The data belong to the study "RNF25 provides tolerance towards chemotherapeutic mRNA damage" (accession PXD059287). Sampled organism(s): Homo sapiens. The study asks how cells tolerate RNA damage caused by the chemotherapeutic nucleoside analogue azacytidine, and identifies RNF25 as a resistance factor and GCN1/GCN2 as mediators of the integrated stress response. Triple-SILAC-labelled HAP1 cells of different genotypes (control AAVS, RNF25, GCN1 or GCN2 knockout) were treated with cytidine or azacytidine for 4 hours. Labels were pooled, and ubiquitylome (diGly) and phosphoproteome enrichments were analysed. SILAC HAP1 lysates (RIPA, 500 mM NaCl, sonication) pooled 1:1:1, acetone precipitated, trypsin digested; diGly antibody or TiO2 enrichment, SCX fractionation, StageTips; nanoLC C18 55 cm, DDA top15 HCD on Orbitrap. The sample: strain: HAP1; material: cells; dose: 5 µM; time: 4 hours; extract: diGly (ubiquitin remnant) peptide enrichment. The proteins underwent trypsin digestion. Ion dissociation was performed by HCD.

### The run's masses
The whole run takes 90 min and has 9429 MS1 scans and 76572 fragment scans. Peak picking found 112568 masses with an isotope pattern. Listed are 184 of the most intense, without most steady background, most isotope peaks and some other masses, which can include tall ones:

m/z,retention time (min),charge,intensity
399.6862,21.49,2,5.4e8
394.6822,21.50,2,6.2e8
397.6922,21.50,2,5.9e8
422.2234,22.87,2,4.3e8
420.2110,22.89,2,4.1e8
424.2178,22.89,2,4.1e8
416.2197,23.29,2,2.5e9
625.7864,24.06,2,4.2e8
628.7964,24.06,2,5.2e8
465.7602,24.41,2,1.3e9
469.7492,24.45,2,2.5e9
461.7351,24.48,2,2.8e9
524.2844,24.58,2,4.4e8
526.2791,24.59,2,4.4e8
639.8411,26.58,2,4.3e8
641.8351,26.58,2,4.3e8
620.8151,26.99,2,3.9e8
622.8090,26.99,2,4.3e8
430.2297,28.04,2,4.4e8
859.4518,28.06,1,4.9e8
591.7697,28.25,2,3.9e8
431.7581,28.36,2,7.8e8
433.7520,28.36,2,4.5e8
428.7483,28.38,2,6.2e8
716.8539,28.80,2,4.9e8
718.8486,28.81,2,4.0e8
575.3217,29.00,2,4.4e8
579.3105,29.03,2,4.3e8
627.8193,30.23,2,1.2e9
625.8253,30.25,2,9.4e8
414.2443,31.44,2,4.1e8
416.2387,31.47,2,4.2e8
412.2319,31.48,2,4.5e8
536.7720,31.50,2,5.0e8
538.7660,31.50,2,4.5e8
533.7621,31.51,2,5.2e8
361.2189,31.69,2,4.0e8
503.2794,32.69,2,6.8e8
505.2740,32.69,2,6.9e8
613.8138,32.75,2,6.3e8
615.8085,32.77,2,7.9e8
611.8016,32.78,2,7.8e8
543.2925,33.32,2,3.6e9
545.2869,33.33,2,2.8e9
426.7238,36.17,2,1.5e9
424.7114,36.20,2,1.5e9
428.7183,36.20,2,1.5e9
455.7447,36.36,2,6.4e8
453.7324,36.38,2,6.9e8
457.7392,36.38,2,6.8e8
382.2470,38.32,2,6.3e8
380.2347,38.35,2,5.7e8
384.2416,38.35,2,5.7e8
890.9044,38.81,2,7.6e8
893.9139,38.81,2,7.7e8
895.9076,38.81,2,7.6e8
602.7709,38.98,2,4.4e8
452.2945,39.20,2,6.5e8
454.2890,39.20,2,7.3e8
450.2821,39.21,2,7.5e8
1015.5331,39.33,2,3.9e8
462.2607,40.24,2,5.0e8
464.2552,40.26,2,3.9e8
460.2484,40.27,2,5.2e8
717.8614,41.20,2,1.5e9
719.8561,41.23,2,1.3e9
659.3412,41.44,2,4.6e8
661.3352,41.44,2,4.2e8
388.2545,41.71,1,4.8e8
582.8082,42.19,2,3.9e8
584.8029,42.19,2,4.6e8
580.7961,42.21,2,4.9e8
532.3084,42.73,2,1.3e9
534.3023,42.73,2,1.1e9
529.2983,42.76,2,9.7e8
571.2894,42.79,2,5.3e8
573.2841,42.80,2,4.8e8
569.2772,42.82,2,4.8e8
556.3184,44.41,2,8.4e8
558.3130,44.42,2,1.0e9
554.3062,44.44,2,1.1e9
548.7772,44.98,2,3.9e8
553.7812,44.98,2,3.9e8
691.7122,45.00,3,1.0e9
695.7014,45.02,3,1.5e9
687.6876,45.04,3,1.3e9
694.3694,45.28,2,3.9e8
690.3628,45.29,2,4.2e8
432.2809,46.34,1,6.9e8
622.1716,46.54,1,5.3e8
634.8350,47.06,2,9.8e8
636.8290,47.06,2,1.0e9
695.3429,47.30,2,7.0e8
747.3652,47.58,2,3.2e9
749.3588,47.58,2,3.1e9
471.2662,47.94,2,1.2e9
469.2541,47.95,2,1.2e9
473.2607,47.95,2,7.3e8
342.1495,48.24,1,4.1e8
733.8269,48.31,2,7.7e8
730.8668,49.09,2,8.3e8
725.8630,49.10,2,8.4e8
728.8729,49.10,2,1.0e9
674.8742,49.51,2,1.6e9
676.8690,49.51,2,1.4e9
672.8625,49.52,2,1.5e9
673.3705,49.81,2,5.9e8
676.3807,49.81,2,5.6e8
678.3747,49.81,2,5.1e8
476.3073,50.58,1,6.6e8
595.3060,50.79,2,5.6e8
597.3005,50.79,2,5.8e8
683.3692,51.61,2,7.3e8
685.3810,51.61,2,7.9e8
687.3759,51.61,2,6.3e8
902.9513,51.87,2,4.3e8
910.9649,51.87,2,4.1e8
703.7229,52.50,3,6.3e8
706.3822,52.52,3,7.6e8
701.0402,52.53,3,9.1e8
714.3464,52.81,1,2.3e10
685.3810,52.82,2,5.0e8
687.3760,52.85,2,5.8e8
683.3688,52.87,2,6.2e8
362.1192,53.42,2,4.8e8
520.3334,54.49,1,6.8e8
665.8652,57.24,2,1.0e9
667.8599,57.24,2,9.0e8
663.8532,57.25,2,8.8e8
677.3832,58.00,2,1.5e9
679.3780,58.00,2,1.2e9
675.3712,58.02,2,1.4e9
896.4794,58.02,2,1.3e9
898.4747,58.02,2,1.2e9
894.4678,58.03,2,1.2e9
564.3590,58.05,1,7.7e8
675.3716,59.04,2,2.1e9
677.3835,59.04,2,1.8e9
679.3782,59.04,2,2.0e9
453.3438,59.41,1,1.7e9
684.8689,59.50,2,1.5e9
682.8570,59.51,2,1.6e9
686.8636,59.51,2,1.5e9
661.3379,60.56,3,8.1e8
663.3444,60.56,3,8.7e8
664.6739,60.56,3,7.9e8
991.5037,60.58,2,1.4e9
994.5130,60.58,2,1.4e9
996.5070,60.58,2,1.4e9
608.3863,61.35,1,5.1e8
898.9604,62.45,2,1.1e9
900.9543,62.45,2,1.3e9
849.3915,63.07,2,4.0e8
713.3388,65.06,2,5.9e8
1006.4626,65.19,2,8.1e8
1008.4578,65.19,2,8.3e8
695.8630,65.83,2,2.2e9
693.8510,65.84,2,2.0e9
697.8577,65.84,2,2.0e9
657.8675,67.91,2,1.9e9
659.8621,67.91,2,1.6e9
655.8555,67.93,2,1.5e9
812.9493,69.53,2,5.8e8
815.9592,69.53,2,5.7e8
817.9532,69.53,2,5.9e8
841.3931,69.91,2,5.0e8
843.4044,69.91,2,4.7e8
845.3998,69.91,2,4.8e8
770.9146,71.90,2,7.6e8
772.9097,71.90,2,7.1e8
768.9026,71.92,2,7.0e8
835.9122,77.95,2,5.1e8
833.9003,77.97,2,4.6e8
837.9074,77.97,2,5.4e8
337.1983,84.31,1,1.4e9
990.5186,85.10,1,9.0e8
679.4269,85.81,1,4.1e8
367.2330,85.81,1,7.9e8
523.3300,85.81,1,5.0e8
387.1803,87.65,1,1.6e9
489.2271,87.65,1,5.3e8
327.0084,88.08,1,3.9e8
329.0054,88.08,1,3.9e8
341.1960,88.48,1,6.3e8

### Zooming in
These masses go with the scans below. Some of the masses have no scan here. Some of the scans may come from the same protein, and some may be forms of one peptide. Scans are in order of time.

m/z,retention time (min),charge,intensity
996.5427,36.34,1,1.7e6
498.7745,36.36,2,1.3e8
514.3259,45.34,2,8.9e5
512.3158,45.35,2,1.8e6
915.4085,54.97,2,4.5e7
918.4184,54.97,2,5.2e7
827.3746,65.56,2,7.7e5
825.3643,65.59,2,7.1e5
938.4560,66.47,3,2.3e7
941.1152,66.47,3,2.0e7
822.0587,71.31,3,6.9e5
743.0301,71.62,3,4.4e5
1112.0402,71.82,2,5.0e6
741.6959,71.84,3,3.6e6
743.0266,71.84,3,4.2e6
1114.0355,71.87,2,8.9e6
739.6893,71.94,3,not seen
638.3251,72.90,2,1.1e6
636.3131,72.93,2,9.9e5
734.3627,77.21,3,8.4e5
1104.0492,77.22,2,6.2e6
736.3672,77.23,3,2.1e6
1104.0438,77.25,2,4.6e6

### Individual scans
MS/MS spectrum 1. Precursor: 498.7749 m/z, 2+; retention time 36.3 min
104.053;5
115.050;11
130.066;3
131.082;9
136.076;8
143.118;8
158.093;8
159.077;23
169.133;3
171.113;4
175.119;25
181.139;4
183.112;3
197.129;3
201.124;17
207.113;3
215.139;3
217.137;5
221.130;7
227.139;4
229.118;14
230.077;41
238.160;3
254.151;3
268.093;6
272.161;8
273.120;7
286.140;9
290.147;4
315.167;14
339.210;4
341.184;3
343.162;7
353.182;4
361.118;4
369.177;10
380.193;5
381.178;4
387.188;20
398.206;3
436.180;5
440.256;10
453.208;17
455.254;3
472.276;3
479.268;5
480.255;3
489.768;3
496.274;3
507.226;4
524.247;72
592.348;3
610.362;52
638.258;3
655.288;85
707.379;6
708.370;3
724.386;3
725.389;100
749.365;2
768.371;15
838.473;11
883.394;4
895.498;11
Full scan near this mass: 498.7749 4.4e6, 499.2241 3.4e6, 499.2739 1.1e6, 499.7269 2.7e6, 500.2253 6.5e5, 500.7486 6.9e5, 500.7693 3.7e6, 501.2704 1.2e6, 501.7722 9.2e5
Top candidate: TGIDLGTTGR[Label:13C(6)]
Match confidence: near certain, 99%
Other contenders: none
Assigned peaks:
  131.082 a2
  159.077 b2
  181.139 y1
  238.160 y2
  254.151 b3-H2O
  272.161 b3
  286.140 internal-GID
  339.210 y3
  369.177 b4-H2O
  387.188 b4
  440.256 y4
  479.268 y5-H2O
  480.255 y5-NH3
  489.768 precursor-H2O^2
  592.348 y6-H2O
  610.362 y6
  707.379 y7-H2O
  725.389 y7
  838.473 y8
  895.498 y9

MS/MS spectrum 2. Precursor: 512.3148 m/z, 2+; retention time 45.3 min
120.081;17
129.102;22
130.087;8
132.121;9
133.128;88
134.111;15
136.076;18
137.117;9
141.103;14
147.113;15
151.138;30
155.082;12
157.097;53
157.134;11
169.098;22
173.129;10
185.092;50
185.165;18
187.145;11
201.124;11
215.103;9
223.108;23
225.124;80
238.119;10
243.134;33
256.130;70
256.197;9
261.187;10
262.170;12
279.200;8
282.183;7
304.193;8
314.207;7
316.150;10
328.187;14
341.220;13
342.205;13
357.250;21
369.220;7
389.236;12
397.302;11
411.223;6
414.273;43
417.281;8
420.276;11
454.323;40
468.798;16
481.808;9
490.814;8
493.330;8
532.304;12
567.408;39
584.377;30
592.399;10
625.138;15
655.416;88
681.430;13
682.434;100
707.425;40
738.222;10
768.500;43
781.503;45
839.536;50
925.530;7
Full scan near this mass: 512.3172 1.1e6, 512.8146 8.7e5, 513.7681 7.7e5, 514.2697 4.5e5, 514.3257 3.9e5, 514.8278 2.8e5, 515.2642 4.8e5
Top candidate: SPAIAAVGPIK
Match confidence: near certain, 99%
Other contenders: none
Assigned peaks:
  129.102 y1-H2O
  130.087 y1-NH3
  147.113 y1
  157.097 a2
  185.092 b2
  238.119 b3-H2O
  256.130 b3
  282.183 internal-PAI
  357.250 y3
  414.273 y4
  420.276 y9^2
  468.798 y10^2
  584.377 y6
  655.416 y7
  768.500 y8
  839.536 y9

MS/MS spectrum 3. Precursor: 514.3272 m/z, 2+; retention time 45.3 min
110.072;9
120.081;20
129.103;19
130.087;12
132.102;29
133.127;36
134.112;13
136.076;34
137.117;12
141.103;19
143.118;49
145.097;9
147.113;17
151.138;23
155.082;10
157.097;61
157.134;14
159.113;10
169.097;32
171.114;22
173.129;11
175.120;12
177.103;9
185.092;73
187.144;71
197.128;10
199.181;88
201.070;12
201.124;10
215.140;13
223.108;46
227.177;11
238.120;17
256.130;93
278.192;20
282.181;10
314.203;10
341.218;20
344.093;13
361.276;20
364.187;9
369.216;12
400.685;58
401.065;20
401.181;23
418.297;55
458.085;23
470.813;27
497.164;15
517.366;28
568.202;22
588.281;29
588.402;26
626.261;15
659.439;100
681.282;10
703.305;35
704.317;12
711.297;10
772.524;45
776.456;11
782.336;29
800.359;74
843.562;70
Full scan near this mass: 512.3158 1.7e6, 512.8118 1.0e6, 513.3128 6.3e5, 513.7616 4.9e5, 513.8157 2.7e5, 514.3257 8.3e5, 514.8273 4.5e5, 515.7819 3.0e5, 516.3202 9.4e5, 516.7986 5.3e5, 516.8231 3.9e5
Compared with scan 2, the neutral mass is about 4.02 Da heavier. Recurring here: that scan's b2 and b3. Moved by the same mass: that scan's y1 to 151.138, y3 to 361.276, y4 to 418.297, y6 to 588.402, y7 to 659.439.
Top candidate: SPAIAAVGPIK[Label:2H(4)]
Match confidence: near certain, 99%
Other contenders: none
Assigned peaks:
  133.127 y1-H2O
  134.112 y1-NH3
  151.138 y1
  157.097 a2
  185.092 b2
  238.120 b3-H2O
  256.130 b3
  282.181 internal-PAI
  341.218 a4
  361.276 y3
  369.216 b4
  418.297 y4
  470.813 y10^2
  517.366 y5
  588.402 y6
  659.439 y7
  772.524 y8
  843.562 y9

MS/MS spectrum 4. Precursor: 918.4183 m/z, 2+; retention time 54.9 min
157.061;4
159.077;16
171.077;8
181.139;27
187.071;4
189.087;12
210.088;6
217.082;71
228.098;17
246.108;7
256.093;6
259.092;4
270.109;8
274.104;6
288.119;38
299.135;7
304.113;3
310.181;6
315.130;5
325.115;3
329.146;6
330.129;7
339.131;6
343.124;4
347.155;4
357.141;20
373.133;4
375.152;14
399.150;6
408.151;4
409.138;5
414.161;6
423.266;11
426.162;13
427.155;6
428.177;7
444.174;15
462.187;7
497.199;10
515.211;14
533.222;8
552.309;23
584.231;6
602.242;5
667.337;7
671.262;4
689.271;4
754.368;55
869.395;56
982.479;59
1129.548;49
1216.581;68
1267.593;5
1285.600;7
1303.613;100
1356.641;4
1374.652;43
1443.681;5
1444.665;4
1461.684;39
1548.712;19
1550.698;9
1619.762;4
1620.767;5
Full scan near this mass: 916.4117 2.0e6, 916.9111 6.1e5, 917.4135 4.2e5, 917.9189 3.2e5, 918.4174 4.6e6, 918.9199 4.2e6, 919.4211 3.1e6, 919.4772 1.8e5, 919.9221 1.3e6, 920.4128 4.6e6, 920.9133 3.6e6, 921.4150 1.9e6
Top candidate: TDASSASSFLDSDELER[Label:13C(6)]
Match confidence: near certain, 99%
Other contenders: none
Assigned peaks:
  159.077 internal-AS
  181.139 y1
  187.071 internal-DA
  189.087 a2
  217.082 b2
  228.098 internal-ASS-H2O
  246.108 internal-ASS
  256.093 internal-DAS-H2O
  270.109 b3-H2O
  274.104 internal-DAS
  288.119 b3
  310.181 y2
  347.155 a4
  357.141 b4-H2O
  375.152 b4
  423.266 y3
  444.174 b5-H2O
  462.187 b5
  515.211 b6-H2O
  533.222 b6
  552.309 y4
  602.242 b7-H2O
  667.337 y5
  689.271 b8-H2O
  754.368 y6
  869.395 y7
  982.479 y8
  1129.548 y9
  1216.581 y10
  1285.600 y11-H2O
  1303.613 y11
  1356.641 y12-H2O
  1374.652 y12
  1443.681 y13-H2O
  1444.665 y13-NH3
  1461.684 y13
  1548.712 y14
  1619.762 y15
  1620.767 y15 M+1

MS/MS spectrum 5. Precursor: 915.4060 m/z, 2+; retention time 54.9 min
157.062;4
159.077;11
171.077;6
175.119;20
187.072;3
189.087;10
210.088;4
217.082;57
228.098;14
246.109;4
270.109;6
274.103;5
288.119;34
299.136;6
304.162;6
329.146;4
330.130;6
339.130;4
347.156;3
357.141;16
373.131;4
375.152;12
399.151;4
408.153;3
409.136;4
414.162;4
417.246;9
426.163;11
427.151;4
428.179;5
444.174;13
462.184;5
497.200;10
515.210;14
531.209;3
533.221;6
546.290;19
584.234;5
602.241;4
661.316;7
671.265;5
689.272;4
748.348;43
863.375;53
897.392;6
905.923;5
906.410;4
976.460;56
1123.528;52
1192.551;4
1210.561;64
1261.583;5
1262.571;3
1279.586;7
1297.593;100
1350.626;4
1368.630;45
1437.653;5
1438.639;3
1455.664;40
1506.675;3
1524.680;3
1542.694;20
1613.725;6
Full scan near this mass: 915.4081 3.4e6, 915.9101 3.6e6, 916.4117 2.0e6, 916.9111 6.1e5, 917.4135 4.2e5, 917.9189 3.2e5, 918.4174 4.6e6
Compared with scan 4, the neutral mass is about 6.02 Da lighter. Shared peaks include that scan's b2, b3, b4, b5 and b6. Moved by the same mass: scan 4's y1 to 175.119, y2 to 304.162, y3 to 417.246, y4 to 546.290, y5 to 661.316.
Top candidate: TDASSASSFLDSDELER
Match confidence: near certain, 99%
Other contenders: none
Assigned peaks:
  159.077 internal-AS
  175.119 y1
  187.072 internal-DA
  189.087 a2
  217.082 b2
  228.098 internal-ASS-H2O
  246.109 internal-ASS
  270.109 b3-H2O
  274.103 internal-DAS
  288.119 b3
  304.162 y2
  347.156 a4
  357.141 b4-H2O
  375.152 b4
  417.246 y3
  444.174 b5-H2O
  462.184 b5
  515.210 b6-H2O
  533.221 b6
  546.290 y4
  602.241 b7-H2O
  661.316 y5
  689.272 b8-H2O
  748.348 y6
  863.375 y7
  906.410 precursor-H2O^2
  976.460 y8
  1123.528 y9
  1192.551 y10-H2O
  1210.561 y10
  1279.586 y11-H2O
  1297.593 y11
  1350.626 y12-H2O
  1368.630 y12
  1437.653 y13-H2O
  1438.639 y13-NH3
  1455.664 y13
  1524.680 y14-H2O
  1542.694 y14
  1613.725 y15

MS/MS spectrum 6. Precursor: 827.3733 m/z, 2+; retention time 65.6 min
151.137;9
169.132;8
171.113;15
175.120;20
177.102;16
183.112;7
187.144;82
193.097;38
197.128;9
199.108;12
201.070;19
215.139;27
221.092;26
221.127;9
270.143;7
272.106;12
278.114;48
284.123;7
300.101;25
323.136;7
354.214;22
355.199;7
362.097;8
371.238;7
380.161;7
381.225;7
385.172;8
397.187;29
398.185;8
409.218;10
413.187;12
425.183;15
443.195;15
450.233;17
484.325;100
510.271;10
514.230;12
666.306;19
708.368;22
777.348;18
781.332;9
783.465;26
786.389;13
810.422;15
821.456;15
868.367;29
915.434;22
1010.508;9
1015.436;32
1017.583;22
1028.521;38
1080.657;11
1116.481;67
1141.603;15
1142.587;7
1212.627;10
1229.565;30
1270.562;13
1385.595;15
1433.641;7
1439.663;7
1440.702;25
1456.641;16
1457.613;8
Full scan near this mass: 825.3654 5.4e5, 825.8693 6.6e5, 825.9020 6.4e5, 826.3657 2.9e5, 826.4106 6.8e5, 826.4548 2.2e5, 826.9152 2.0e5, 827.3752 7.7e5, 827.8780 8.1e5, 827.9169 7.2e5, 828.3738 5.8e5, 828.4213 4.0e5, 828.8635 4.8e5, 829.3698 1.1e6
Top candidate: GYGFITFSDSEC[+125.0477]AK[+4.0251]
Match confidence: very likely, 90%
Other contenders: none
Assigned peaks:
  151.137 y1
  193.097 a2
  221.092 b2
  278.114 b3
  397.187 a4
  425.183 b4
  450.233 y3
  666.306 y5
  781.332 y6
  786.389 b7
  868.367 y7
  1015.436 y8
  1116.481 y9
  1229.565 y10

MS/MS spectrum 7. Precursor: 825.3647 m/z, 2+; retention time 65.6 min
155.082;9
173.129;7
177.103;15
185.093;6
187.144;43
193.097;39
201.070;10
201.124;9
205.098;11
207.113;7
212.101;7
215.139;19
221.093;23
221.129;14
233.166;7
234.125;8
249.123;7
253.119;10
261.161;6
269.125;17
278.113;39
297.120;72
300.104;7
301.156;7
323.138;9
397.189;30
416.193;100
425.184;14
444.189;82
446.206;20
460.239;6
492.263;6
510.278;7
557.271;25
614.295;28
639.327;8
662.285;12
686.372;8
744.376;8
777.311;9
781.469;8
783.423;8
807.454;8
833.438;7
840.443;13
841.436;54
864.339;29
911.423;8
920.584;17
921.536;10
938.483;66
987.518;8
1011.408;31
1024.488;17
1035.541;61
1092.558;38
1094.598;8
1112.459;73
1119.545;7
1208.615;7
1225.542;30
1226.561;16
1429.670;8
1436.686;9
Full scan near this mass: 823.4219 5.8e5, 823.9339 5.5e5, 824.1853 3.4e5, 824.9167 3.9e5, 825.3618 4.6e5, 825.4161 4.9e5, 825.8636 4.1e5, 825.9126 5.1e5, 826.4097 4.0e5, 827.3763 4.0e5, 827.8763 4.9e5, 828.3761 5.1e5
Relative to scan 6, this peptide measures about 4.02 Da lighter. The peaks in common include that scan's b2, b3 and b4. Moved by the same mass: that scan's y3 to 446.206, y5 to 662.285, y6 to 777.311, y7 to 864.339, y8 to 1011.408.
Top candidate: GYGFITFSDSEC[+125.0477]AK
Match confidence: very likely, 90%
Other contenders: none
Assigned peaks:
  193.097 a2
  201.124 y2-NH3
  221.093 b2
  278.113 b3
  397.189 a4
  425.184 b4
  446.206 y3
  662.285 y5
  777.311 y6
  864.339 y7
  1011.408 y8
  1112.459 y9
  1225.542 y10

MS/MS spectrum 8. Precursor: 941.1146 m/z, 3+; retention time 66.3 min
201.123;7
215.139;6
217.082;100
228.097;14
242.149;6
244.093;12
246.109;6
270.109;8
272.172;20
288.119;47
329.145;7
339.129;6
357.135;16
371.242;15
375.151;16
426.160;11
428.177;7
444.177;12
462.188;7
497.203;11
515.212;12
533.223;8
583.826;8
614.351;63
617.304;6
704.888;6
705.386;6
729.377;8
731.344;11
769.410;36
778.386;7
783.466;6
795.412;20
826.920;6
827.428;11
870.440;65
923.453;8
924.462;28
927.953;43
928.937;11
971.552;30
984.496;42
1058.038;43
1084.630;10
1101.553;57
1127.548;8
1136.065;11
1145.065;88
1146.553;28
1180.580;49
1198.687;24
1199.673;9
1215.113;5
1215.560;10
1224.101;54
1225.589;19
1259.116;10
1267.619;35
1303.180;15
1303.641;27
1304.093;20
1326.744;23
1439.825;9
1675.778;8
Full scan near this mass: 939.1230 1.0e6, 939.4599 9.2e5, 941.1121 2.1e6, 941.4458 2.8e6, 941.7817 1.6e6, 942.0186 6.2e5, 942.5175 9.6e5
Against scan 5, the neutral mass is about 991.52 Da heavier. Shared peaks include that scan's b2, b3, b4, b5 and b6.
Top candidate: TDASSASSFLDSDELER[Label:13C(6)15N(4)]TGIDLGTTGR[Label:13C(6)15N(4)]
Match confidence: near certain, 99%
Other contenders: none
Assigned peaks:
  217.082 b2
  228.097 internal-ASS-H2O
  242.149 y2
  246.109 internal-ASS
  270.109 b3-H2O
  288.119 b3
  357.135 b4-H2O
  375.151 b4
  444.177 b5-H2O
  462.188 b5
  515.212 b6-H2O
  533.223 b6
  583.826 y11^2
  614.351 y6
  704.888 y13^2
  705.386 y13^2 M+1
  729.377 y7
  769.410 y14^2
  826.920 y15^2
  870.440 y16^2
  927.953 y17^2
  984.496 y18^2
  1058.038 y19^2
  1101.553 y20^2
  1136.065 y21-H2O^2
  1145.065 y21^2
  1180.580 y22^2
  1224.101 y23^2
  1259.116 y24-NH3^2
  1267.619 y24^2

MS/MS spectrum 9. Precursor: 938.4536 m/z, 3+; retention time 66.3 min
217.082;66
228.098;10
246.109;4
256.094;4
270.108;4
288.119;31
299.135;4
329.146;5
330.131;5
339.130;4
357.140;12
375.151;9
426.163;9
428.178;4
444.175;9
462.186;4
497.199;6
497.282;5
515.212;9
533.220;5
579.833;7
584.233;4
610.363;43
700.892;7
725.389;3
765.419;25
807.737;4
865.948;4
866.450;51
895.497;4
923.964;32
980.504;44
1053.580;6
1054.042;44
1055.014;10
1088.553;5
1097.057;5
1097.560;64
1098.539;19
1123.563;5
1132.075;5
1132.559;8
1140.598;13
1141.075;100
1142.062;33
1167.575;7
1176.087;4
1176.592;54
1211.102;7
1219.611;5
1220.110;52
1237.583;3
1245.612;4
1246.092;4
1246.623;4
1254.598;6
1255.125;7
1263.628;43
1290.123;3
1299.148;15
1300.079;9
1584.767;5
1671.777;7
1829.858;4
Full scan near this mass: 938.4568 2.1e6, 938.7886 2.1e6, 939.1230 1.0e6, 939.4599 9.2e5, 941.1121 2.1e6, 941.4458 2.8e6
Against scan 4, this peptide measures about 977.52 Da heavier. The peaks in common include scan 4's b2, b3, b4, b5 and b6.
Top candidate: TDASSASSFLDSDELER[Label:13C(6)]TGIDLGTTGR[Label:13C(6)]
Match confidence: near certain, 99%
Other contenders: none
Assigned peaks:
  217.082 b2
  228.098 internal-ASS-H2O
  246.109 internal-ASS
  270.108 b3-H2O
  288.119 b3
  357.140 b4-H2O
  375.151 b4
  444.175 b5-H2O
  462.186 b5
  497.282 y5
  515.212 b6-H2O
  533.220 b6
  579.833 y11^2
  610.363 y6
  700.892 y13^2
  725.389 y7
  765.419 y14^2
  866.450 y16^2
  895.497 y9
  923.964 y17^2
  980.504 y18^2
  1054.042 y19^2
  1088.553 y20-H2O^2
  1097.560 y20^2
  1132.075 y21-H2O^2
  1132.559 y21-NH3^2
  1141.075 y21^2
  1167.575 y22-H2O^2
  1176.592 y22^2
  1211.102 y23-H2O^2
  1220.110 y23^2
  1255.125 y24-NH3^2
  1263.628 y24^2
  1290.123 y25-H2O^2
  1299.148 y25^2

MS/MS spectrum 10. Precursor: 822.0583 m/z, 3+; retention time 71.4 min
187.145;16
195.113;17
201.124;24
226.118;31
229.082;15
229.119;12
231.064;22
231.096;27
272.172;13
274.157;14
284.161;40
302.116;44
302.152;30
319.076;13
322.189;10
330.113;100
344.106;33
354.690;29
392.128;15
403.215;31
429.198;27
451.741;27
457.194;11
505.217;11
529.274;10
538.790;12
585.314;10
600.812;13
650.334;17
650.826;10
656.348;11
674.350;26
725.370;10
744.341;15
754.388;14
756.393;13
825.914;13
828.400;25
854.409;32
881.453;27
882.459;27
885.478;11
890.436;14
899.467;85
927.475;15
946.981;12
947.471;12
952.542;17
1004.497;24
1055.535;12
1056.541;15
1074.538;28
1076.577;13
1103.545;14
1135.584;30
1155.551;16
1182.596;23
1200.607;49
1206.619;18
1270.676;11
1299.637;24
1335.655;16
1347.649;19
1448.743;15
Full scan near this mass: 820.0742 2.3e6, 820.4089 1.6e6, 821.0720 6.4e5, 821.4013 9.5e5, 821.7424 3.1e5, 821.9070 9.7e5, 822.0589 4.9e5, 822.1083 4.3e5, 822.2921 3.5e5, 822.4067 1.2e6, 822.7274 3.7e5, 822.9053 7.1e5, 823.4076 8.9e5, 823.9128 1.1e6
Top candidate: [Acetyl]-ADDIDIEAMLEAPYK[GG]KDENK
Match confidence: toss-up, 45%
Other contenders: [Acetyl]-ADDIDIEAMLEAPYKK[GG]DENK [toss-up, 40%]; [Acetyl]-ADDIDIEAMLEAPYKKDENK[GG] [long shot, 15%]
These differ only in where the modification sits.
Assigned peaks for the first candidate:
  229.082 b2
  344.106 b3
  429.198 a4
  457.194 b4
  825.914 y13^2
  890.436 y14^2
  946.981 y15^2
  1004.497 y16^2
  1135.584 y8
  1206.619 y9
  1335.655 y10
  1448.743 y11

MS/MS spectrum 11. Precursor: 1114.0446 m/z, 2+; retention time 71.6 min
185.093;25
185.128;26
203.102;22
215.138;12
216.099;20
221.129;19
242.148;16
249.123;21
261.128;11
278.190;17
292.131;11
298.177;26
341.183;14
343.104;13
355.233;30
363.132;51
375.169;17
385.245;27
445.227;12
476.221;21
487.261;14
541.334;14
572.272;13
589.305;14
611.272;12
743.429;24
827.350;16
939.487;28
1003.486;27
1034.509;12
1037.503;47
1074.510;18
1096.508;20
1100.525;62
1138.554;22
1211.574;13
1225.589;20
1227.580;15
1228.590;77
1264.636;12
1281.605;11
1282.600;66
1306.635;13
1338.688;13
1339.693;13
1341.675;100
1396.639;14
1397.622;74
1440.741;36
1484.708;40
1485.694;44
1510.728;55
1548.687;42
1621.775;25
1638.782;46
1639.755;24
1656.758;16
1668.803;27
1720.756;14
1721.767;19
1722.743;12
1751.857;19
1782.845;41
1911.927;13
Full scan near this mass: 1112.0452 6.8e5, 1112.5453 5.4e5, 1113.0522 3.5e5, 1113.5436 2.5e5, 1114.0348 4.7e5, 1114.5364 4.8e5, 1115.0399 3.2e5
Top candidate: TNM[+15.9949]LLQLDGSTPIC[+125.0477]EDIGR[+10.0083]
Match confidence: very likely, 90%
Other contenders: none
Assigned peaks:
  185.128 y1
  216.099 b2
  242.148 y2
  355.233 y3
  363.132 b3
  375.169 internal-NM[+15.9949]L
  476.221 b4
  572.272 b5-NH3
  589.305 b5
  827.350 y6
  1037.503 y8
  1138.554 y9
  1225.589 y10
  1282.600 y11
  1397.622 y12
  1510.728 y13
  1638.782 y14
  1751.857 y15

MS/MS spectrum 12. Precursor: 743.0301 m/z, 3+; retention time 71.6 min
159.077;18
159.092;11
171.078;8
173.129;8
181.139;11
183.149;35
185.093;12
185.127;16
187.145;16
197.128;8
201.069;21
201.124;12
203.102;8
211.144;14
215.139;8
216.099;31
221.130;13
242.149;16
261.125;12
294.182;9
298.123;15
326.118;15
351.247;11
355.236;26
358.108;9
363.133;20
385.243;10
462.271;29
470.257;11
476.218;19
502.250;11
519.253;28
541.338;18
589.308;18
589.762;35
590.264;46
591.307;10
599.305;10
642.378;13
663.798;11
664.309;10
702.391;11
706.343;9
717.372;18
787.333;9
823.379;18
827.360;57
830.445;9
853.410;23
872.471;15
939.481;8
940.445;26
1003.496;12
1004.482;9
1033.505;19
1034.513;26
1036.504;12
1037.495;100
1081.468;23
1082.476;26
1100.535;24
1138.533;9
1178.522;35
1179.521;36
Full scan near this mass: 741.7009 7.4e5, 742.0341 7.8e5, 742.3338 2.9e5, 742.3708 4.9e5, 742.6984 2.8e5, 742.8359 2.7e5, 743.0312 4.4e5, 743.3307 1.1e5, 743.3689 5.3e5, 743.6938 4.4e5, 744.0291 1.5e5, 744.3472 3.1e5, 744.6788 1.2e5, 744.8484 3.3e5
Same neutral mass as scan 11, at another charge and at about the same time. Shared peaks include scan 11's b4, b5, y1, y2, y3, y6, y8 and y9.
Top candidate: TNM[+15.9949]LLQLDGSTPIC[+125.0477]EDIGR[+10.0083]
Match confidence: very likely, 90%
Other contenders: none
Assigned peaks:
  185.127 y1
  216.099 b2
  242.149 y2
  355.236 y3
  363.133 b3
  470.257 y4
  476.218 b4
  519.253 y8^2
  589.308 b5
  599.305 y5
  717.372 b6
  827.360 y6
  830.445 b7
  940.445 y7
  1037.495 y8
  1138.533 y9

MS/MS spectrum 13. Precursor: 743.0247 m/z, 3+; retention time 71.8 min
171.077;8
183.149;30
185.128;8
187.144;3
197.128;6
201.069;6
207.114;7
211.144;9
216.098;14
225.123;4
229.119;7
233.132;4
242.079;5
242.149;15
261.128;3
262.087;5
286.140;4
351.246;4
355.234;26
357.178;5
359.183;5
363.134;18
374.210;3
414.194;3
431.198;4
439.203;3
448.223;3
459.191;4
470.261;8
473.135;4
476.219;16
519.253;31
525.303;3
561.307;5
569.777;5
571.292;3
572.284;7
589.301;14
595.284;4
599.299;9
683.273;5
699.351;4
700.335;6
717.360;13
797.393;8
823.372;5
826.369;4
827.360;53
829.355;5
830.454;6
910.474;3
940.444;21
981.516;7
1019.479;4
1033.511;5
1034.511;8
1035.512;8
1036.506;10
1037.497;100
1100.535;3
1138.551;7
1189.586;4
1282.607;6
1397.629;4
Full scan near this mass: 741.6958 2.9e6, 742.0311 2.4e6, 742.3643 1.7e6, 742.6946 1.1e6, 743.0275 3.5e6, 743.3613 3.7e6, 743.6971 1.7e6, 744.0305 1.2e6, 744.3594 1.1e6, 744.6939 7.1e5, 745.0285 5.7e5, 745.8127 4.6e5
The same precursor as scan 12 and at about the same time. Shared peaks include scan 12's y3, y4, y5, y6, y7, y8, y8^2 and y9.
Top candidate: TNM[+15.9949]LLQLDGSTPIC[+125.0477]EDIGR[+10.0083]
Match confidence: very likely, 90%
Other contenders: none
Assigned peaks:
  183.149 internal-PI-CO
  185.128 y1
  211.144 internal-PI
  216.098 b2
  225.123 y2-NH3
  229.119 internal-LD
  233.132 internal-M[+15.9949]L-CO
  242.149 y2
  261.128 internal-M[+15.9949]L
  262.087 internal-NM[+15.9949]
  286.140 internal-LDG
  355.234 y3
  357.178 internal-QLD
  363.134 b3
  374.210 internal-M[+15.9949]LL
  439.203 internal-PIC[+125.0477]
  448.223 a4
  459.191 b4-NH3
  470.261 y4
  473.135 internal-C[+125.0477]ED
  476.219 b4
  519.253 y8^2
  525.303 b5-CH4SO
  561.307 a5
  569.777 y9^2
  571.292 b5-H2O
  589.301 b5
  599.299 y5
  683.273 internal-PIC[+125.0477]ED
  699.351 b6-H2O
  700.335 b6-NH3
  717.360 b6
  827.360 y6
  940.444 y7
  1019.479 y8-H2O
  1037.497 y8
  1138.551 y9
  1282.607 y11
  1397.629 y12

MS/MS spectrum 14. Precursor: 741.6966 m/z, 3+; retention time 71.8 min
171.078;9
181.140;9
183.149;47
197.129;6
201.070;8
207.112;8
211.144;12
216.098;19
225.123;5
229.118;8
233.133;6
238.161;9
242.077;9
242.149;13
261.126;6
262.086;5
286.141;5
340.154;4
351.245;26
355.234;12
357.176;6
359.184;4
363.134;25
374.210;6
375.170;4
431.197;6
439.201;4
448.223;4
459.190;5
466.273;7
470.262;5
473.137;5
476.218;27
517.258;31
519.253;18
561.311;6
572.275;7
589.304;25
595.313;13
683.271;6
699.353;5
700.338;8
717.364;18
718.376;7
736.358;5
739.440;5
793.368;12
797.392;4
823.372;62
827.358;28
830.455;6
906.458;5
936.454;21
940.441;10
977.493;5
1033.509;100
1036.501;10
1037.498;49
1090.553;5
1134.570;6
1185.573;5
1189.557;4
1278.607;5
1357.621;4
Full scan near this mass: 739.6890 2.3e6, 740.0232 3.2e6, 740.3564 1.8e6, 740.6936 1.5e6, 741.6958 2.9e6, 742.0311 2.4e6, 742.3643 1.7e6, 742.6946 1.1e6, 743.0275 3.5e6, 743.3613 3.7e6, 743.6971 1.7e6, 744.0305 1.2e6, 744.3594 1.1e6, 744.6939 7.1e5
Against scan 13, the neutral mass is about 3.98 Da lighter. Recurring here: that scan's b2, b3, b4, b5 and b6. Moved by the same mass: scan 13's y1 to 181.140, y2 to 238.161, y3 to 351.245, y4 to 466.273, y5 to 595.313.
Top candidate: TNM[+15.9949]LLQLDGSTPIC[+125.0477]EDIGR[+6.0201]
Match confidence: very likely, 90%
Other contenders: none
Assigned peaks:
  181.140 y1
  183.149 internal-PI-CO
  211.144 internal-PI
  216.098 b2
  225.123 y4-NH3^2
  229.118 internal-LD
  233.133 internal-M[+15.9949]L-CO
  238.161 y2
  242.149 internal-LQ
  261.126 internal-M[+15.9949]L
  262.086 internal-NM[+15.9949]
  286.141 internal-LDG
  351.245 y3
  355.234 internal-LLQ
  357.176 internal-QLD
  363.134 b3
  374.210 internal-M[+15.9949]LL
  375.170 internal-NM[+15.9949]L
  439.201 internal-PIC[+125.0477]
  448.223 a4
  459.190 b4-NH3
  466.273 y4
  470.262 internal-LQLD
  473.137 internal-C[+125.0477]ED
  476.218 b4
  517.258 y8^2
  561.311 a5
  572.275 b5-NH3
  589.304 b5
  595.313 y5
  683.271 internal-PIC[+125.0477]ED
  699.353 b6-H2O
  700.338 b6-NH3
  717.364 b6
  823.372 y6
  936.454 y7
  1033.509 y8
  1278.607 y11

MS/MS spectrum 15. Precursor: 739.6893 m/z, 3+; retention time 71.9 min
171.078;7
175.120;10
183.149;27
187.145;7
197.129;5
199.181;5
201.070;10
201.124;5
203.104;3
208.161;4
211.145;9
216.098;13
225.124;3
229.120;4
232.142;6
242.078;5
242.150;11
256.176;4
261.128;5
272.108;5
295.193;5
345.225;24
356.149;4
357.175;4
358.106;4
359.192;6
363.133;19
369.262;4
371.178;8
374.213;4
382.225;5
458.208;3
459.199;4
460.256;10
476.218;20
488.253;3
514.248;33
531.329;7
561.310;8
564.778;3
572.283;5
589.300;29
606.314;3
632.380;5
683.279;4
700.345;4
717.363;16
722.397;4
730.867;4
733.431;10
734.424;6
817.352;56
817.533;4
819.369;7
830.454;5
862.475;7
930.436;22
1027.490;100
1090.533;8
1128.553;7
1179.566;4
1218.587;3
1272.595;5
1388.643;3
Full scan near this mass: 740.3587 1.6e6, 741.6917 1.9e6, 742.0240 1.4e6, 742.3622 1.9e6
Against scan 14, this peptide measures about 6.02 Da lighter. The peaks in common include scan 14's b2, b3, b4, b5 and b6. Moved by the same mass: that scan's y1 to 175.120, y2 to 232.142, y3 to 345.225, y4 to 460.256, y6 to 817.352.
Top candidate: TNM[+15.9949]LLQLDGSTPIC[+125.0477]EDIGR
Match confidence: very likely, 90%
Other contenders: none
Assigned peaks:
  175.120 y1
  183.149 internal-PI-CO
  201.124 internal-LD-CO
  211.145 internal-PI
  216.098 b2
  229.120 internal-LD
  232.142 y2
  242.150 internal-LQ
  261.128 internal-M[+15.9949]L
  345.225 y3
  357.175 internal-QLD
  358.106 internal-C[+125.0477]E
  363.133 b3
  374.213 internal-M[+15.9949]LL
  458.208 b4-H2O
  460.256 y4
  476.218 b4
  488.253 internal-NM[+15.9949]LL
  514.248 y8^2
  561.310 a5
  564.778 y9^2
  572.283 b5-NH3
  589.300 b5
  700.345 b6-NH3
  717.363 b6
  817.352 y6
  830.454 b7
  930.436 y7
  1027.490 y8
  1128.553 y9
  1272.595 y11

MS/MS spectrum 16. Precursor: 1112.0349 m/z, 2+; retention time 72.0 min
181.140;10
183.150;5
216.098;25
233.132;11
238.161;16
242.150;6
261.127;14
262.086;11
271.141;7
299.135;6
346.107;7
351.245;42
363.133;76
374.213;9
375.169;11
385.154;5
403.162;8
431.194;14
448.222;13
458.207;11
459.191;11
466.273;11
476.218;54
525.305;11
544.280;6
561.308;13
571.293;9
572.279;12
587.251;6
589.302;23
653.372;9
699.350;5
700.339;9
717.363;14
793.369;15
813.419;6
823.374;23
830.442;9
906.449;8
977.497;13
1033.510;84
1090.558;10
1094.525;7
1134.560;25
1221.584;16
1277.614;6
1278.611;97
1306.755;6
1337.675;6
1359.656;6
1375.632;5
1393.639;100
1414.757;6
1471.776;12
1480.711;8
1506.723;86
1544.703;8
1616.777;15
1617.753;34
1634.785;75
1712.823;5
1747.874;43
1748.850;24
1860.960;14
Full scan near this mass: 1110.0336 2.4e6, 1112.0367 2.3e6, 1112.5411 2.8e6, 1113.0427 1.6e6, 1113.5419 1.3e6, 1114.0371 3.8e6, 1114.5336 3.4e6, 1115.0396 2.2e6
Same neutral mass as scan 14, at another charge and at about the same time. The peaks in common include scan 14's b6, y1, y2, y3, y4, y6, y8 and y11.
Top candidate: TNM[+15.9949]LLQLDGSTPIC[+125.0477]EDIGR[+6.0201]
Match confidence: very likely, 90%
Other contenders: none
Assigned peaks:
  181.140 y1
  216.098 b2
  233.132 internal-M[+15.9949]L-CO
  238.161 y2
  242.150 internal-LQ
  261.127 internal-M[+15.9949]L
  262.086 internal-NM[+15.9949]
  299.135 b3-CH4SO
  346.107 b3-NH3
  351.245 y3
  363.133 b3
  374.213 internal-M[+15.9949]LL
  375.169 internal-NM[+15.9949]L
  448.222 a4
  458.207 b4-H2O
  459.191 b4-NH3
  466.273 y4
  476.218 b4
  525.305 b5-CH4SO
  561.308 a5
  571.293 b5-H2O
  572.279 b5-NH3
  589.302 b5
  699.350 b6-H2O
  700.339 b6-NH3
  717.363 b6
  813.419 b7-NH3
  823.374 y6
  830.442 b7
  1033.510 y8
  1134.560 y9
  1221.584 y10
  1278.611 y11
  1375.632 y12-H2O
  1393.639 y12
  1506.723 y13
  1616.777 y14-H2O
  1617.753 y14-NH3
  1634.785 y14
  1747.874 y15
  1860.960 y16

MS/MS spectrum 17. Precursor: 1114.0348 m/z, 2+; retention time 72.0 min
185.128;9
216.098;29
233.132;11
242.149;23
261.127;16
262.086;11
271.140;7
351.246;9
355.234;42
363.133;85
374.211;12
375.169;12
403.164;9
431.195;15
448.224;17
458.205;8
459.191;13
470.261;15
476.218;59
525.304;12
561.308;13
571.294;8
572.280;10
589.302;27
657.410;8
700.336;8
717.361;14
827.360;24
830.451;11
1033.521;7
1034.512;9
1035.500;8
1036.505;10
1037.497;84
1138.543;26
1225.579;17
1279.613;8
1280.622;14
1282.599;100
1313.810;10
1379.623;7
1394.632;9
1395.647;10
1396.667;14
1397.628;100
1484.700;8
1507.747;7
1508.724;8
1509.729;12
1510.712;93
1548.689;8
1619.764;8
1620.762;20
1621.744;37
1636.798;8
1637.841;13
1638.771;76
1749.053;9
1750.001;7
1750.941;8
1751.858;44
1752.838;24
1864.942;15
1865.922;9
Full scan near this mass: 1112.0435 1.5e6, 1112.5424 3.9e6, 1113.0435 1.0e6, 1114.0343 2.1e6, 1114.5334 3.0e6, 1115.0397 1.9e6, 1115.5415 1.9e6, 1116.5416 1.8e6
The same neutral mass as scan 13, at another charge and at about the same time. Recurring here: scan 13's y2, y3, y4, y6, y8, y9, y11 and y12.
Top candidate: TNM[+15.9949]LLQLDGSTPIC[+125.0477]EDIGR[+10.0083]
Match confidence: very likely, 90%
Other contenders: none
Assigned peaks:
  185.128 y1
  216.098 b2
  233.132 internal-M[+15.9949]L-CO
  242.149 y2
  261.127 internal-M[+15.9949]L
  262.086 internal-NM[+15.9949]
  355.234 y3
  363.133 b3
  374.211 internal-M[+15.9949]LL
  375.169 internal-NM[+15.9949]L
  448.224 a4
  458.205 b4-H2O
  459.191 b4-NH3
  470.261 y4
  476.218 b4
  525.304 b5-CH4SO
  561.308 a5
  571.294 b5-H2O
  572.280 b5-NH3
  589.302 b5
  700.336 b6-NH3
  717.361 b6
  827.360 y6
  830.451 b7
  1037.497 y8
  1138.543 y9
  1225.579 y10
  1282.599 y11
  1379.623 y12-H2O
  1397.628 y12
  1510.712 y13
  1620.762 y14-H2O
  1621.744 y14-NH3
  1638.771 y14
  1751.858 y15
  1864.942 y16

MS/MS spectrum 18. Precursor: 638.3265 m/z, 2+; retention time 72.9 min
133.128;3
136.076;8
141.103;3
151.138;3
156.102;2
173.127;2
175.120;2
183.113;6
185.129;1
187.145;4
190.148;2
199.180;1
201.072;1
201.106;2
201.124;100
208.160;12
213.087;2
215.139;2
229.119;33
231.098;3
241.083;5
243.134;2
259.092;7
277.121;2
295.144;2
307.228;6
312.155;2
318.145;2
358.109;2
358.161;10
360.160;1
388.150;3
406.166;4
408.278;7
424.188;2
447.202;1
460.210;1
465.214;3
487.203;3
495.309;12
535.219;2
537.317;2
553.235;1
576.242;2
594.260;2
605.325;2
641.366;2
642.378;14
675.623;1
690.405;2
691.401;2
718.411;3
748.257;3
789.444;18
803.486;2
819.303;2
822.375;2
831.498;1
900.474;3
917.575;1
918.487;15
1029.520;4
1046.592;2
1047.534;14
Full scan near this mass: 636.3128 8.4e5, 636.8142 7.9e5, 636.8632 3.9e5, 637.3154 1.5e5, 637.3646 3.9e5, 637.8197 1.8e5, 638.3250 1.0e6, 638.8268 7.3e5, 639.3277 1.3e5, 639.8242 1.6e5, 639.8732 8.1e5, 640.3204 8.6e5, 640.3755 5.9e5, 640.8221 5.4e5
Top candidate: DLEEFFSTVGK[Label:2H(4)]
Match confidence: near certain, 99%
Other contenders: none
Assigned peaks:
  133.128 y1-H2O
  151.138 y1
  190.148 y2-H2O
  201.124 a2
  208.160 y2
  215.139 internal-LE-CO
  229.119 b2
  231.098 internal-EE-CO
  241.083 internal-EE-H2O
  243.134 internal-LE
  259.092 internal-EE
  295.144 internal-FF
  307.228 y3
  358.161 b3
  408.278 y4
  424.188 internal-EFF
  487.203 b4
  495.309 y5
  642.378 y6
  789.444 y7
  900.474 y8-H2O
  918.487 y8
  1029.520 y9-H2O
  1047.534 y9

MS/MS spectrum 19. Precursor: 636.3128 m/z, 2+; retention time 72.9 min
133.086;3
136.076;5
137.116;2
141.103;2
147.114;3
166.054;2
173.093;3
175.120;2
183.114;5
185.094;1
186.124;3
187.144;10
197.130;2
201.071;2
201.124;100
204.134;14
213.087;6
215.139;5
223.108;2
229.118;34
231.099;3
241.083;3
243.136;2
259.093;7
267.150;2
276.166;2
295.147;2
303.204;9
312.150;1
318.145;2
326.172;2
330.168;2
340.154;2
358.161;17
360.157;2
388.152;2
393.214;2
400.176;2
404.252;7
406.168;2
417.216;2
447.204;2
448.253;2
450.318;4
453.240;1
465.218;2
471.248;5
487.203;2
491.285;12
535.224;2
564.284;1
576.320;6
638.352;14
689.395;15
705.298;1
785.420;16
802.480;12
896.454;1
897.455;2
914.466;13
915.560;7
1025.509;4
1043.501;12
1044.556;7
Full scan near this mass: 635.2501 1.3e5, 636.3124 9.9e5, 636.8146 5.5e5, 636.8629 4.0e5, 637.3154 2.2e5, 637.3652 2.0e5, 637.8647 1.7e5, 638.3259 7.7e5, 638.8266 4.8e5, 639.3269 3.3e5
Against scan 18, this peptide measures about 4.03 Da lighter. The peaks in common include that scan's b2, b3 and b4. Shifted by that mass: that scan's y1 to 147.114, y2 to 204.134, y3 to 303.204, y4 to 404.252, y5 to 491.285.
Top candidate: DLEEFFSTVGK
Match confidence: near certain, 99%
Other contenders: none
Assigned peaks:
  147.114 y1
  186.124 y2-H2O
  201.124 a2
  204.134 y2
  215.139 internal-LE-CO
  229.118 b2
  231.099 internal-EE-CO
  241.083 internal-EE-H2O
  243.136 internal-LE
  259.093 internal-EE
  267.150 internal-FF-CO
  295.147 internal-FF
  303.204 y3
  330.168 a3
  340.154 b3-H2O
  358.161 b3
  393.214 y7^2
  404.252 y4
  487.203 b4
  491.285 y5
  638.352 y6
  785.420 y7
  896.454 y8-H2O
  914.466 y8
  1025.509 y9-H2O
  1043.501 y9

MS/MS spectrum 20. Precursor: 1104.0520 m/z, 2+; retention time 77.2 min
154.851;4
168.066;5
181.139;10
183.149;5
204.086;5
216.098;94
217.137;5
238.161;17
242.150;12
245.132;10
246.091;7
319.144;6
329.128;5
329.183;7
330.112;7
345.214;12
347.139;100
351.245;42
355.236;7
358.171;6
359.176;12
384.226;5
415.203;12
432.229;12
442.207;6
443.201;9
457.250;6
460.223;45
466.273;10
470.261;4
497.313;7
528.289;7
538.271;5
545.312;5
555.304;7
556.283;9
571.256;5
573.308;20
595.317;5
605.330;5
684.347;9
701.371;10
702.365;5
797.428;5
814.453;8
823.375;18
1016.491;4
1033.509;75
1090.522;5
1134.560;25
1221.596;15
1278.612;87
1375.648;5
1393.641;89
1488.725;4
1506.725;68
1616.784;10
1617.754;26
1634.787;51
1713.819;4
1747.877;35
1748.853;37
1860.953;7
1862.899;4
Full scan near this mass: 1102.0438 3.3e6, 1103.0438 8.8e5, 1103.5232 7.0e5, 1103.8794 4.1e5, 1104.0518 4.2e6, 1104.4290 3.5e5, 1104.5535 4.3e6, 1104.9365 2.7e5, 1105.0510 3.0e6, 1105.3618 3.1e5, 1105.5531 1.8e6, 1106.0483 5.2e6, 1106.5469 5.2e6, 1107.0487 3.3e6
Relative to scan 16, the neutral mass is about 15.97 Da lighter. Recurring here: scan 16's y9, y10, y11, y12, y13, y14, y15 and y16.
Top candidate: TNMLLQLDGSTPIC[+125.0477]EDIGR[+6.0201]
Match confidence: very likely, 90%
Other contenders: none
Assigned peaks:
  181.139 y1
  216.098 b2
  217.137 internal-ML-CO
  238.161 y2
  242.150 internal-LQ
  245.132 internal-ML
  246.091 internal-NM
  319.144 a3
  329.128 b3-H2O
  330.112 b3-NH3
  347.139 b3
  351.245 y3
  355.236 internal-LLQ
  359.176 internal-NML
  432.229 a4
  443.201 b4-NH3
  460.223 b4
  466.273 y4
  470.261 internal-LQLD
  545.312 a5
  555.304 b5-H2O
  556.283 b5-NH3
  573.308 b5
  595.317 y5
  684.347 b6-NH3
  701.371 b6
  797.428 b7-NH3
  814.453 b7
  823.375 y6
  1016.491 y8-NH3
  1033.509 y8
  1134.560 y9
  1221.596 y10
  1278.612 y11
  1393.641 y12
  1488.725 y13-H2O
  1506.725 y13
  1616.784 y14-H2O
  1617.754 y14-NH3
  1634.787 y14
  1747.877 y15
  1860.953 y16

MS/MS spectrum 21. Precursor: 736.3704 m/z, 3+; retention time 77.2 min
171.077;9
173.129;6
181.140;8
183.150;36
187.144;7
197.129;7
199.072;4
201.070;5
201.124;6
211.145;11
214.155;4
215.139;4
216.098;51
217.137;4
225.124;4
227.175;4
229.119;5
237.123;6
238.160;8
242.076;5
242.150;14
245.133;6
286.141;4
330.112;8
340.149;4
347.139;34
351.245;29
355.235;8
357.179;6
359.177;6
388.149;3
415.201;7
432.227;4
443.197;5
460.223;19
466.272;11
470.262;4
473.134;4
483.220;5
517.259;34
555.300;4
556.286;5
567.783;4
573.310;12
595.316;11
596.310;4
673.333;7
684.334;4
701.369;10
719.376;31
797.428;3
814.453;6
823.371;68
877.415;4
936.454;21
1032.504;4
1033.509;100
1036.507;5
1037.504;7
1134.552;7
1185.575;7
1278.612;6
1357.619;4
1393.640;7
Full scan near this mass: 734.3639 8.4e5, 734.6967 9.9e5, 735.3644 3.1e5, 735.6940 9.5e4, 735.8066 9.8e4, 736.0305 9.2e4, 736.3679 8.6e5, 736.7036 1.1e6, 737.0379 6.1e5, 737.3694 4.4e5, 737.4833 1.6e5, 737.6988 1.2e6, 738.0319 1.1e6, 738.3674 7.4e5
Same neutral mass as scan 20, at another charge and at about the same time. Shared peaks include scan 20's y3, y4, y5, y6, y8, y9, y11 and y12.
Top candidate: TNMLLQLDGSTPIC[+125.0477]EDIGR[+6.0201]
Match confidence: very likely, 90%
Other contenders: none
Assigned peaks:
  181.140 y1
  183.150 internal-PI-CO
  199.072 b2-NH3
  201.124 internal-LD-CO
  211.145 internal-PI
  214.155 internal-LQ-CO
  216.098 b2
  217.137 internal-ML-CO
  225.124 y4-NH3^2
  227.175 internal-LL
  229.119 internal-LD
  238.160 y2
  242.150 internal-LQ
  245.133 internal-ML
  286.141 internal-LDG
  330.112 b3-NH3
  347.139 b3
  351.245 y3
  355.235 internal-LLQ
  357.179 internal-QLD
  359.177 internal-NML
  432.227 a4
  443.197 b4-NH3
  460.223 b4
  466.272 y4
  470.262 internal-LQLD
  473.134 internal-C[+125.0477]ED
  517.259 y8^2
  555.300 b5-H2O
  556.286 b5-NH3
  567.783 y9^2
  573.310 b5
  595.316 y5
  684.334 b6-NH3
  701.369 b6
  797.428 b7-NH3
  814.453 b7
  823.371 y6
  936.454 y7
  1033.509 y8
  1134.552 y9
  1278.612 y11
  1393.640 y12

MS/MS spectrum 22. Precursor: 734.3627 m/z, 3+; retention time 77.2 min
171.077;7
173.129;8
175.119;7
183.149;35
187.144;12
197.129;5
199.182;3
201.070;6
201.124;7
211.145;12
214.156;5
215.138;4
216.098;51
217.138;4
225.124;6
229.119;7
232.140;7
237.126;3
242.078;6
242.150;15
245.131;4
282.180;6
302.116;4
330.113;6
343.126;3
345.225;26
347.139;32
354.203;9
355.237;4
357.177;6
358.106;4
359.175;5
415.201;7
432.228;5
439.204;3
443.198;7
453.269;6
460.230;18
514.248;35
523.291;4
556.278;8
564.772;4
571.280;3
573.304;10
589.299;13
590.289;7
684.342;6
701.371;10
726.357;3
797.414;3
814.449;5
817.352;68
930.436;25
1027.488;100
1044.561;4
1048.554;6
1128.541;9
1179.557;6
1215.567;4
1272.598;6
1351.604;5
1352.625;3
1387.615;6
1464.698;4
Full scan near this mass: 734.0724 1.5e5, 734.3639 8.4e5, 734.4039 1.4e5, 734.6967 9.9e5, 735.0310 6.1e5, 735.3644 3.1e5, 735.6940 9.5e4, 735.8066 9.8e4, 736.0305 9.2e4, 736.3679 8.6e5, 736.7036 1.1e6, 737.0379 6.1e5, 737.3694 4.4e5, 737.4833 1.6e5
Compared with scan 21, the neutral mass is about 6.02 Da lighter. Shared peaks include scan 21's b2, b3, b5, b6 and b7. Moved by the same mass: that scan's y1 to 175.119, y2 to 232.140, y3 to 345.225, y5 to 589.299, y6 to 817.352.
Top candidate: TNMLLQLDGSTPIC[+125.0477]EDIGR
Match confidence: very likely, 90%
Other contenders: none
Assigned peaks:
  175.119 y1
  183.149 internal-PI-CO
  201.124 internal-LD-CO
  211.145 internal-PI
  214.156 internal-LQ-CO
  216.098 b2
  217.138 internal-ML-CO
  229.119 internal-LD
  232.140 y2
  242.150 internal-LQ
  245.131 internal-ML
  330.113 b3-NH3
  345.225 y3
  347.139 b3
  355.237 internal-LLQ
  357.177 internal-QLD
  358.106 internal-C[+125.0477]E
  359.175 internal-NML
  439.204 internal-PIC[+125.0477]
  443.198 b4-NH3
  514.248 y8^2
  556.278 b5-NH3
  564.772 y9^2
  571.280 y5-H2O
  573.304 b5
  589.299 y5
  684.342 b6-NH3
  701.371 b6
  814.449 b7
  817.352 y6
  930.436 y7
  1027.488 y8
  1128.541 y9
  1215.567 y10
  1272.598 y11
  1387.615 y12

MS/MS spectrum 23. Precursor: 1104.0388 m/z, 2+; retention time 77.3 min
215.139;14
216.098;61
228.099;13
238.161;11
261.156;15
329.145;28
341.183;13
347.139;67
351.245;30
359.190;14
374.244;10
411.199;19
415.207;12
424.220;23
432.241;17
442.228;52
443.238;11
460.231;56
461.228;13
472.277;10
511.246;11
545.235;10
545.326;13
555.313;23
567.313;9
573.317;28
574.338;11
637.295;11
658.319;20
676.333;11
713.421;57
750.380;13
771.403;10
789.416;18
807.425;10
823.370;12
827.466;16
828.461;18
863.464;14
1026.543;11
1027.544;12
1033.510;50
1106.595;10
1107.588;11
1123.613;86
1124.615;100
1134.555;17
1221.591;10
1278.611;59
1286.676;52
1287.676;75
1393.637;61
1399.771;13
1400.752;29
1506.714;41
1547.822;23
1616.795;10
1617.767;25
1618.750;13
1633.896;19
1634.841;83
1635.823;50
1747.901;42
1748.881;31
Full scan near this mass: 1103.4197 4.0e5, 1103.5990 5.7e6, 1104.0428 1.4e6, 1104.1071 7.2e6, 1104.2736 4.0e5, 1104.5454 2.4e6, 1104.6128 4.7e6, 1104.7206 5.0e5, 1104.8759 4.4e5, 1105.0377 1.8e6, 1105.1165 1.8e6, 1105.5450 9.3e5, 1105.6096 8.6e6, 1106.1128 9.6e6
Same neutral mass as scan 21, in a different charge state and at about the same time. Shared peaks include scan 21's b3, y2, y3, y6, y8, y9, y11 and y12.
Top candidate: TNMLLQLDGSTPIC[+125.0477]EDIGR[+6.0201]
Match confidence: very likely, 90%
Other contenders: none
Assigned peaks:
  216.098 b2
  238.161 y2
  347.139 b3
  351.245 y3
  823.370 y6
  1033.510 y8
  1134.555 y9
  1221.591 y10
  1278.611 y11
  1393.637 y12
  1506.714 y13
  1617.767 y14-NH3

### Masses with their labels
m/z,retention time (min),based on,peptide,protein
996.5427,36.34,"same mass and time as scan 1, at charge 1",TGIDLGTTGR[Label:13C(6)],RBM39
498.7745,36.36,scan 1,TGIDLGTTGR[Label:13C(6)],RBM39
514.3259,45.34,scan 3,SPAIAAVGPIK[Label:2H(4)],PMPCB
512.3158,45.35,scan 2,SPAIAAVGPIK,PMPCB
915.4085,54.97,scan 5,TDASSASSFLDSDELER,RBM39
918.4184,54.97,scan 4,TDASSASSFLDSDELER[Label:13C(6)],RBM39
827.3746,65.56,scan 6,GYGFITFSDSEC[+125.0477]AK[+4.0251],RBM39
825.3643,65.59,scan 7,GYGFITFSDSEC[+125.0477]AK,RBM39
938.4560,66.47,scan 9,TDASSASSFLDSDELER[Label:13C(6)]TGIDLGTTGR[Label:13C(6)],RBM39
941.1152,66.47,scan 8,TDASSASSFLDSDELER[Label:13C(6)15N(4)]TGIDLGTTGR[Label:13C(6)15N(4)],RBM39
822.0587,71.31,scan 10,[Acetyl]-ADDIDIEAMLEAPYK[GG]KDENK (site uncertain),RBM39
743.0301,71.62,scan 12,TNM[+15.9949]LLQLDGSTPIC[+125.0477]EDIGR[+10.0083],PMPCB
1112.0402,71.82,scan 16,TNM[+15.9949]LLQLDGSTPIC[+125.0477]EDIGR[+6.0201],PMPCB
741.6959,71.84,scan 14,TNM[+15.9949]LLQLDGSTPIC[+125.0477]EDIGR[+6.0201],PMPCB
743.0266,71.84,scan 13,TNM[+15.9949]LLQLDGSTPIC[+125.0477]EDIGR[+10.0083],PMPCB
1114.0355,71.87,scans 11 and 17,TNM[+15.9949]LLQLDGSTPIC[+125.0477]EDIGR[+10.0083],PMPCB
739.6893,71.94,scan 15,TNM[+15.9949]LLQLDGSTPIC[+125.0477]EDIGR,PMPCB
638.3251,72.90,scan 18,DLEEFFSTVGK[Label:2H(4)],RBM39
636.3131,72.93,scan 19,DLEEFFSTVGK,RBM39
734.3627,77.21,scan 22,TNMLLQLDGSTPIC[+125.0477]EDIGR,PMPCB
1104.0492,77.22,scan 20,TNMLLQLDGSTPIC[+125.0477]EDIGR[+6.0201],PMPCB
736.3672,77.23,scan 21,TNMLLQLDGSTPIC[+125.0477]EDIGR[+6.0201],PMPCB
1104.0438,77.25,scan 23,TNMLLQLDGSTPIC[+125.0477]EDIGR[+6.0201],PMPCB

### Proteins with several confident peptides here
- Scans 1, 4, 5, 6, 7, 8, 9, 10, 18 and 19: 6 peptides of RNA-binding protein 39 (RBM39, Q14498). These scans cover residues 2-21, 168-178, 292-305 and 330-356 of its 530 residues.
- Scans 2, 3, 11, 12, 13, 14, 15, 16, 17, 20, 21, 22 and 23: 2 peptides of Mitochondrial-processing peptidase subunit beta (PMPCB, O75439). These scans cover residues 406-424 and 462-472 of its 489 residues.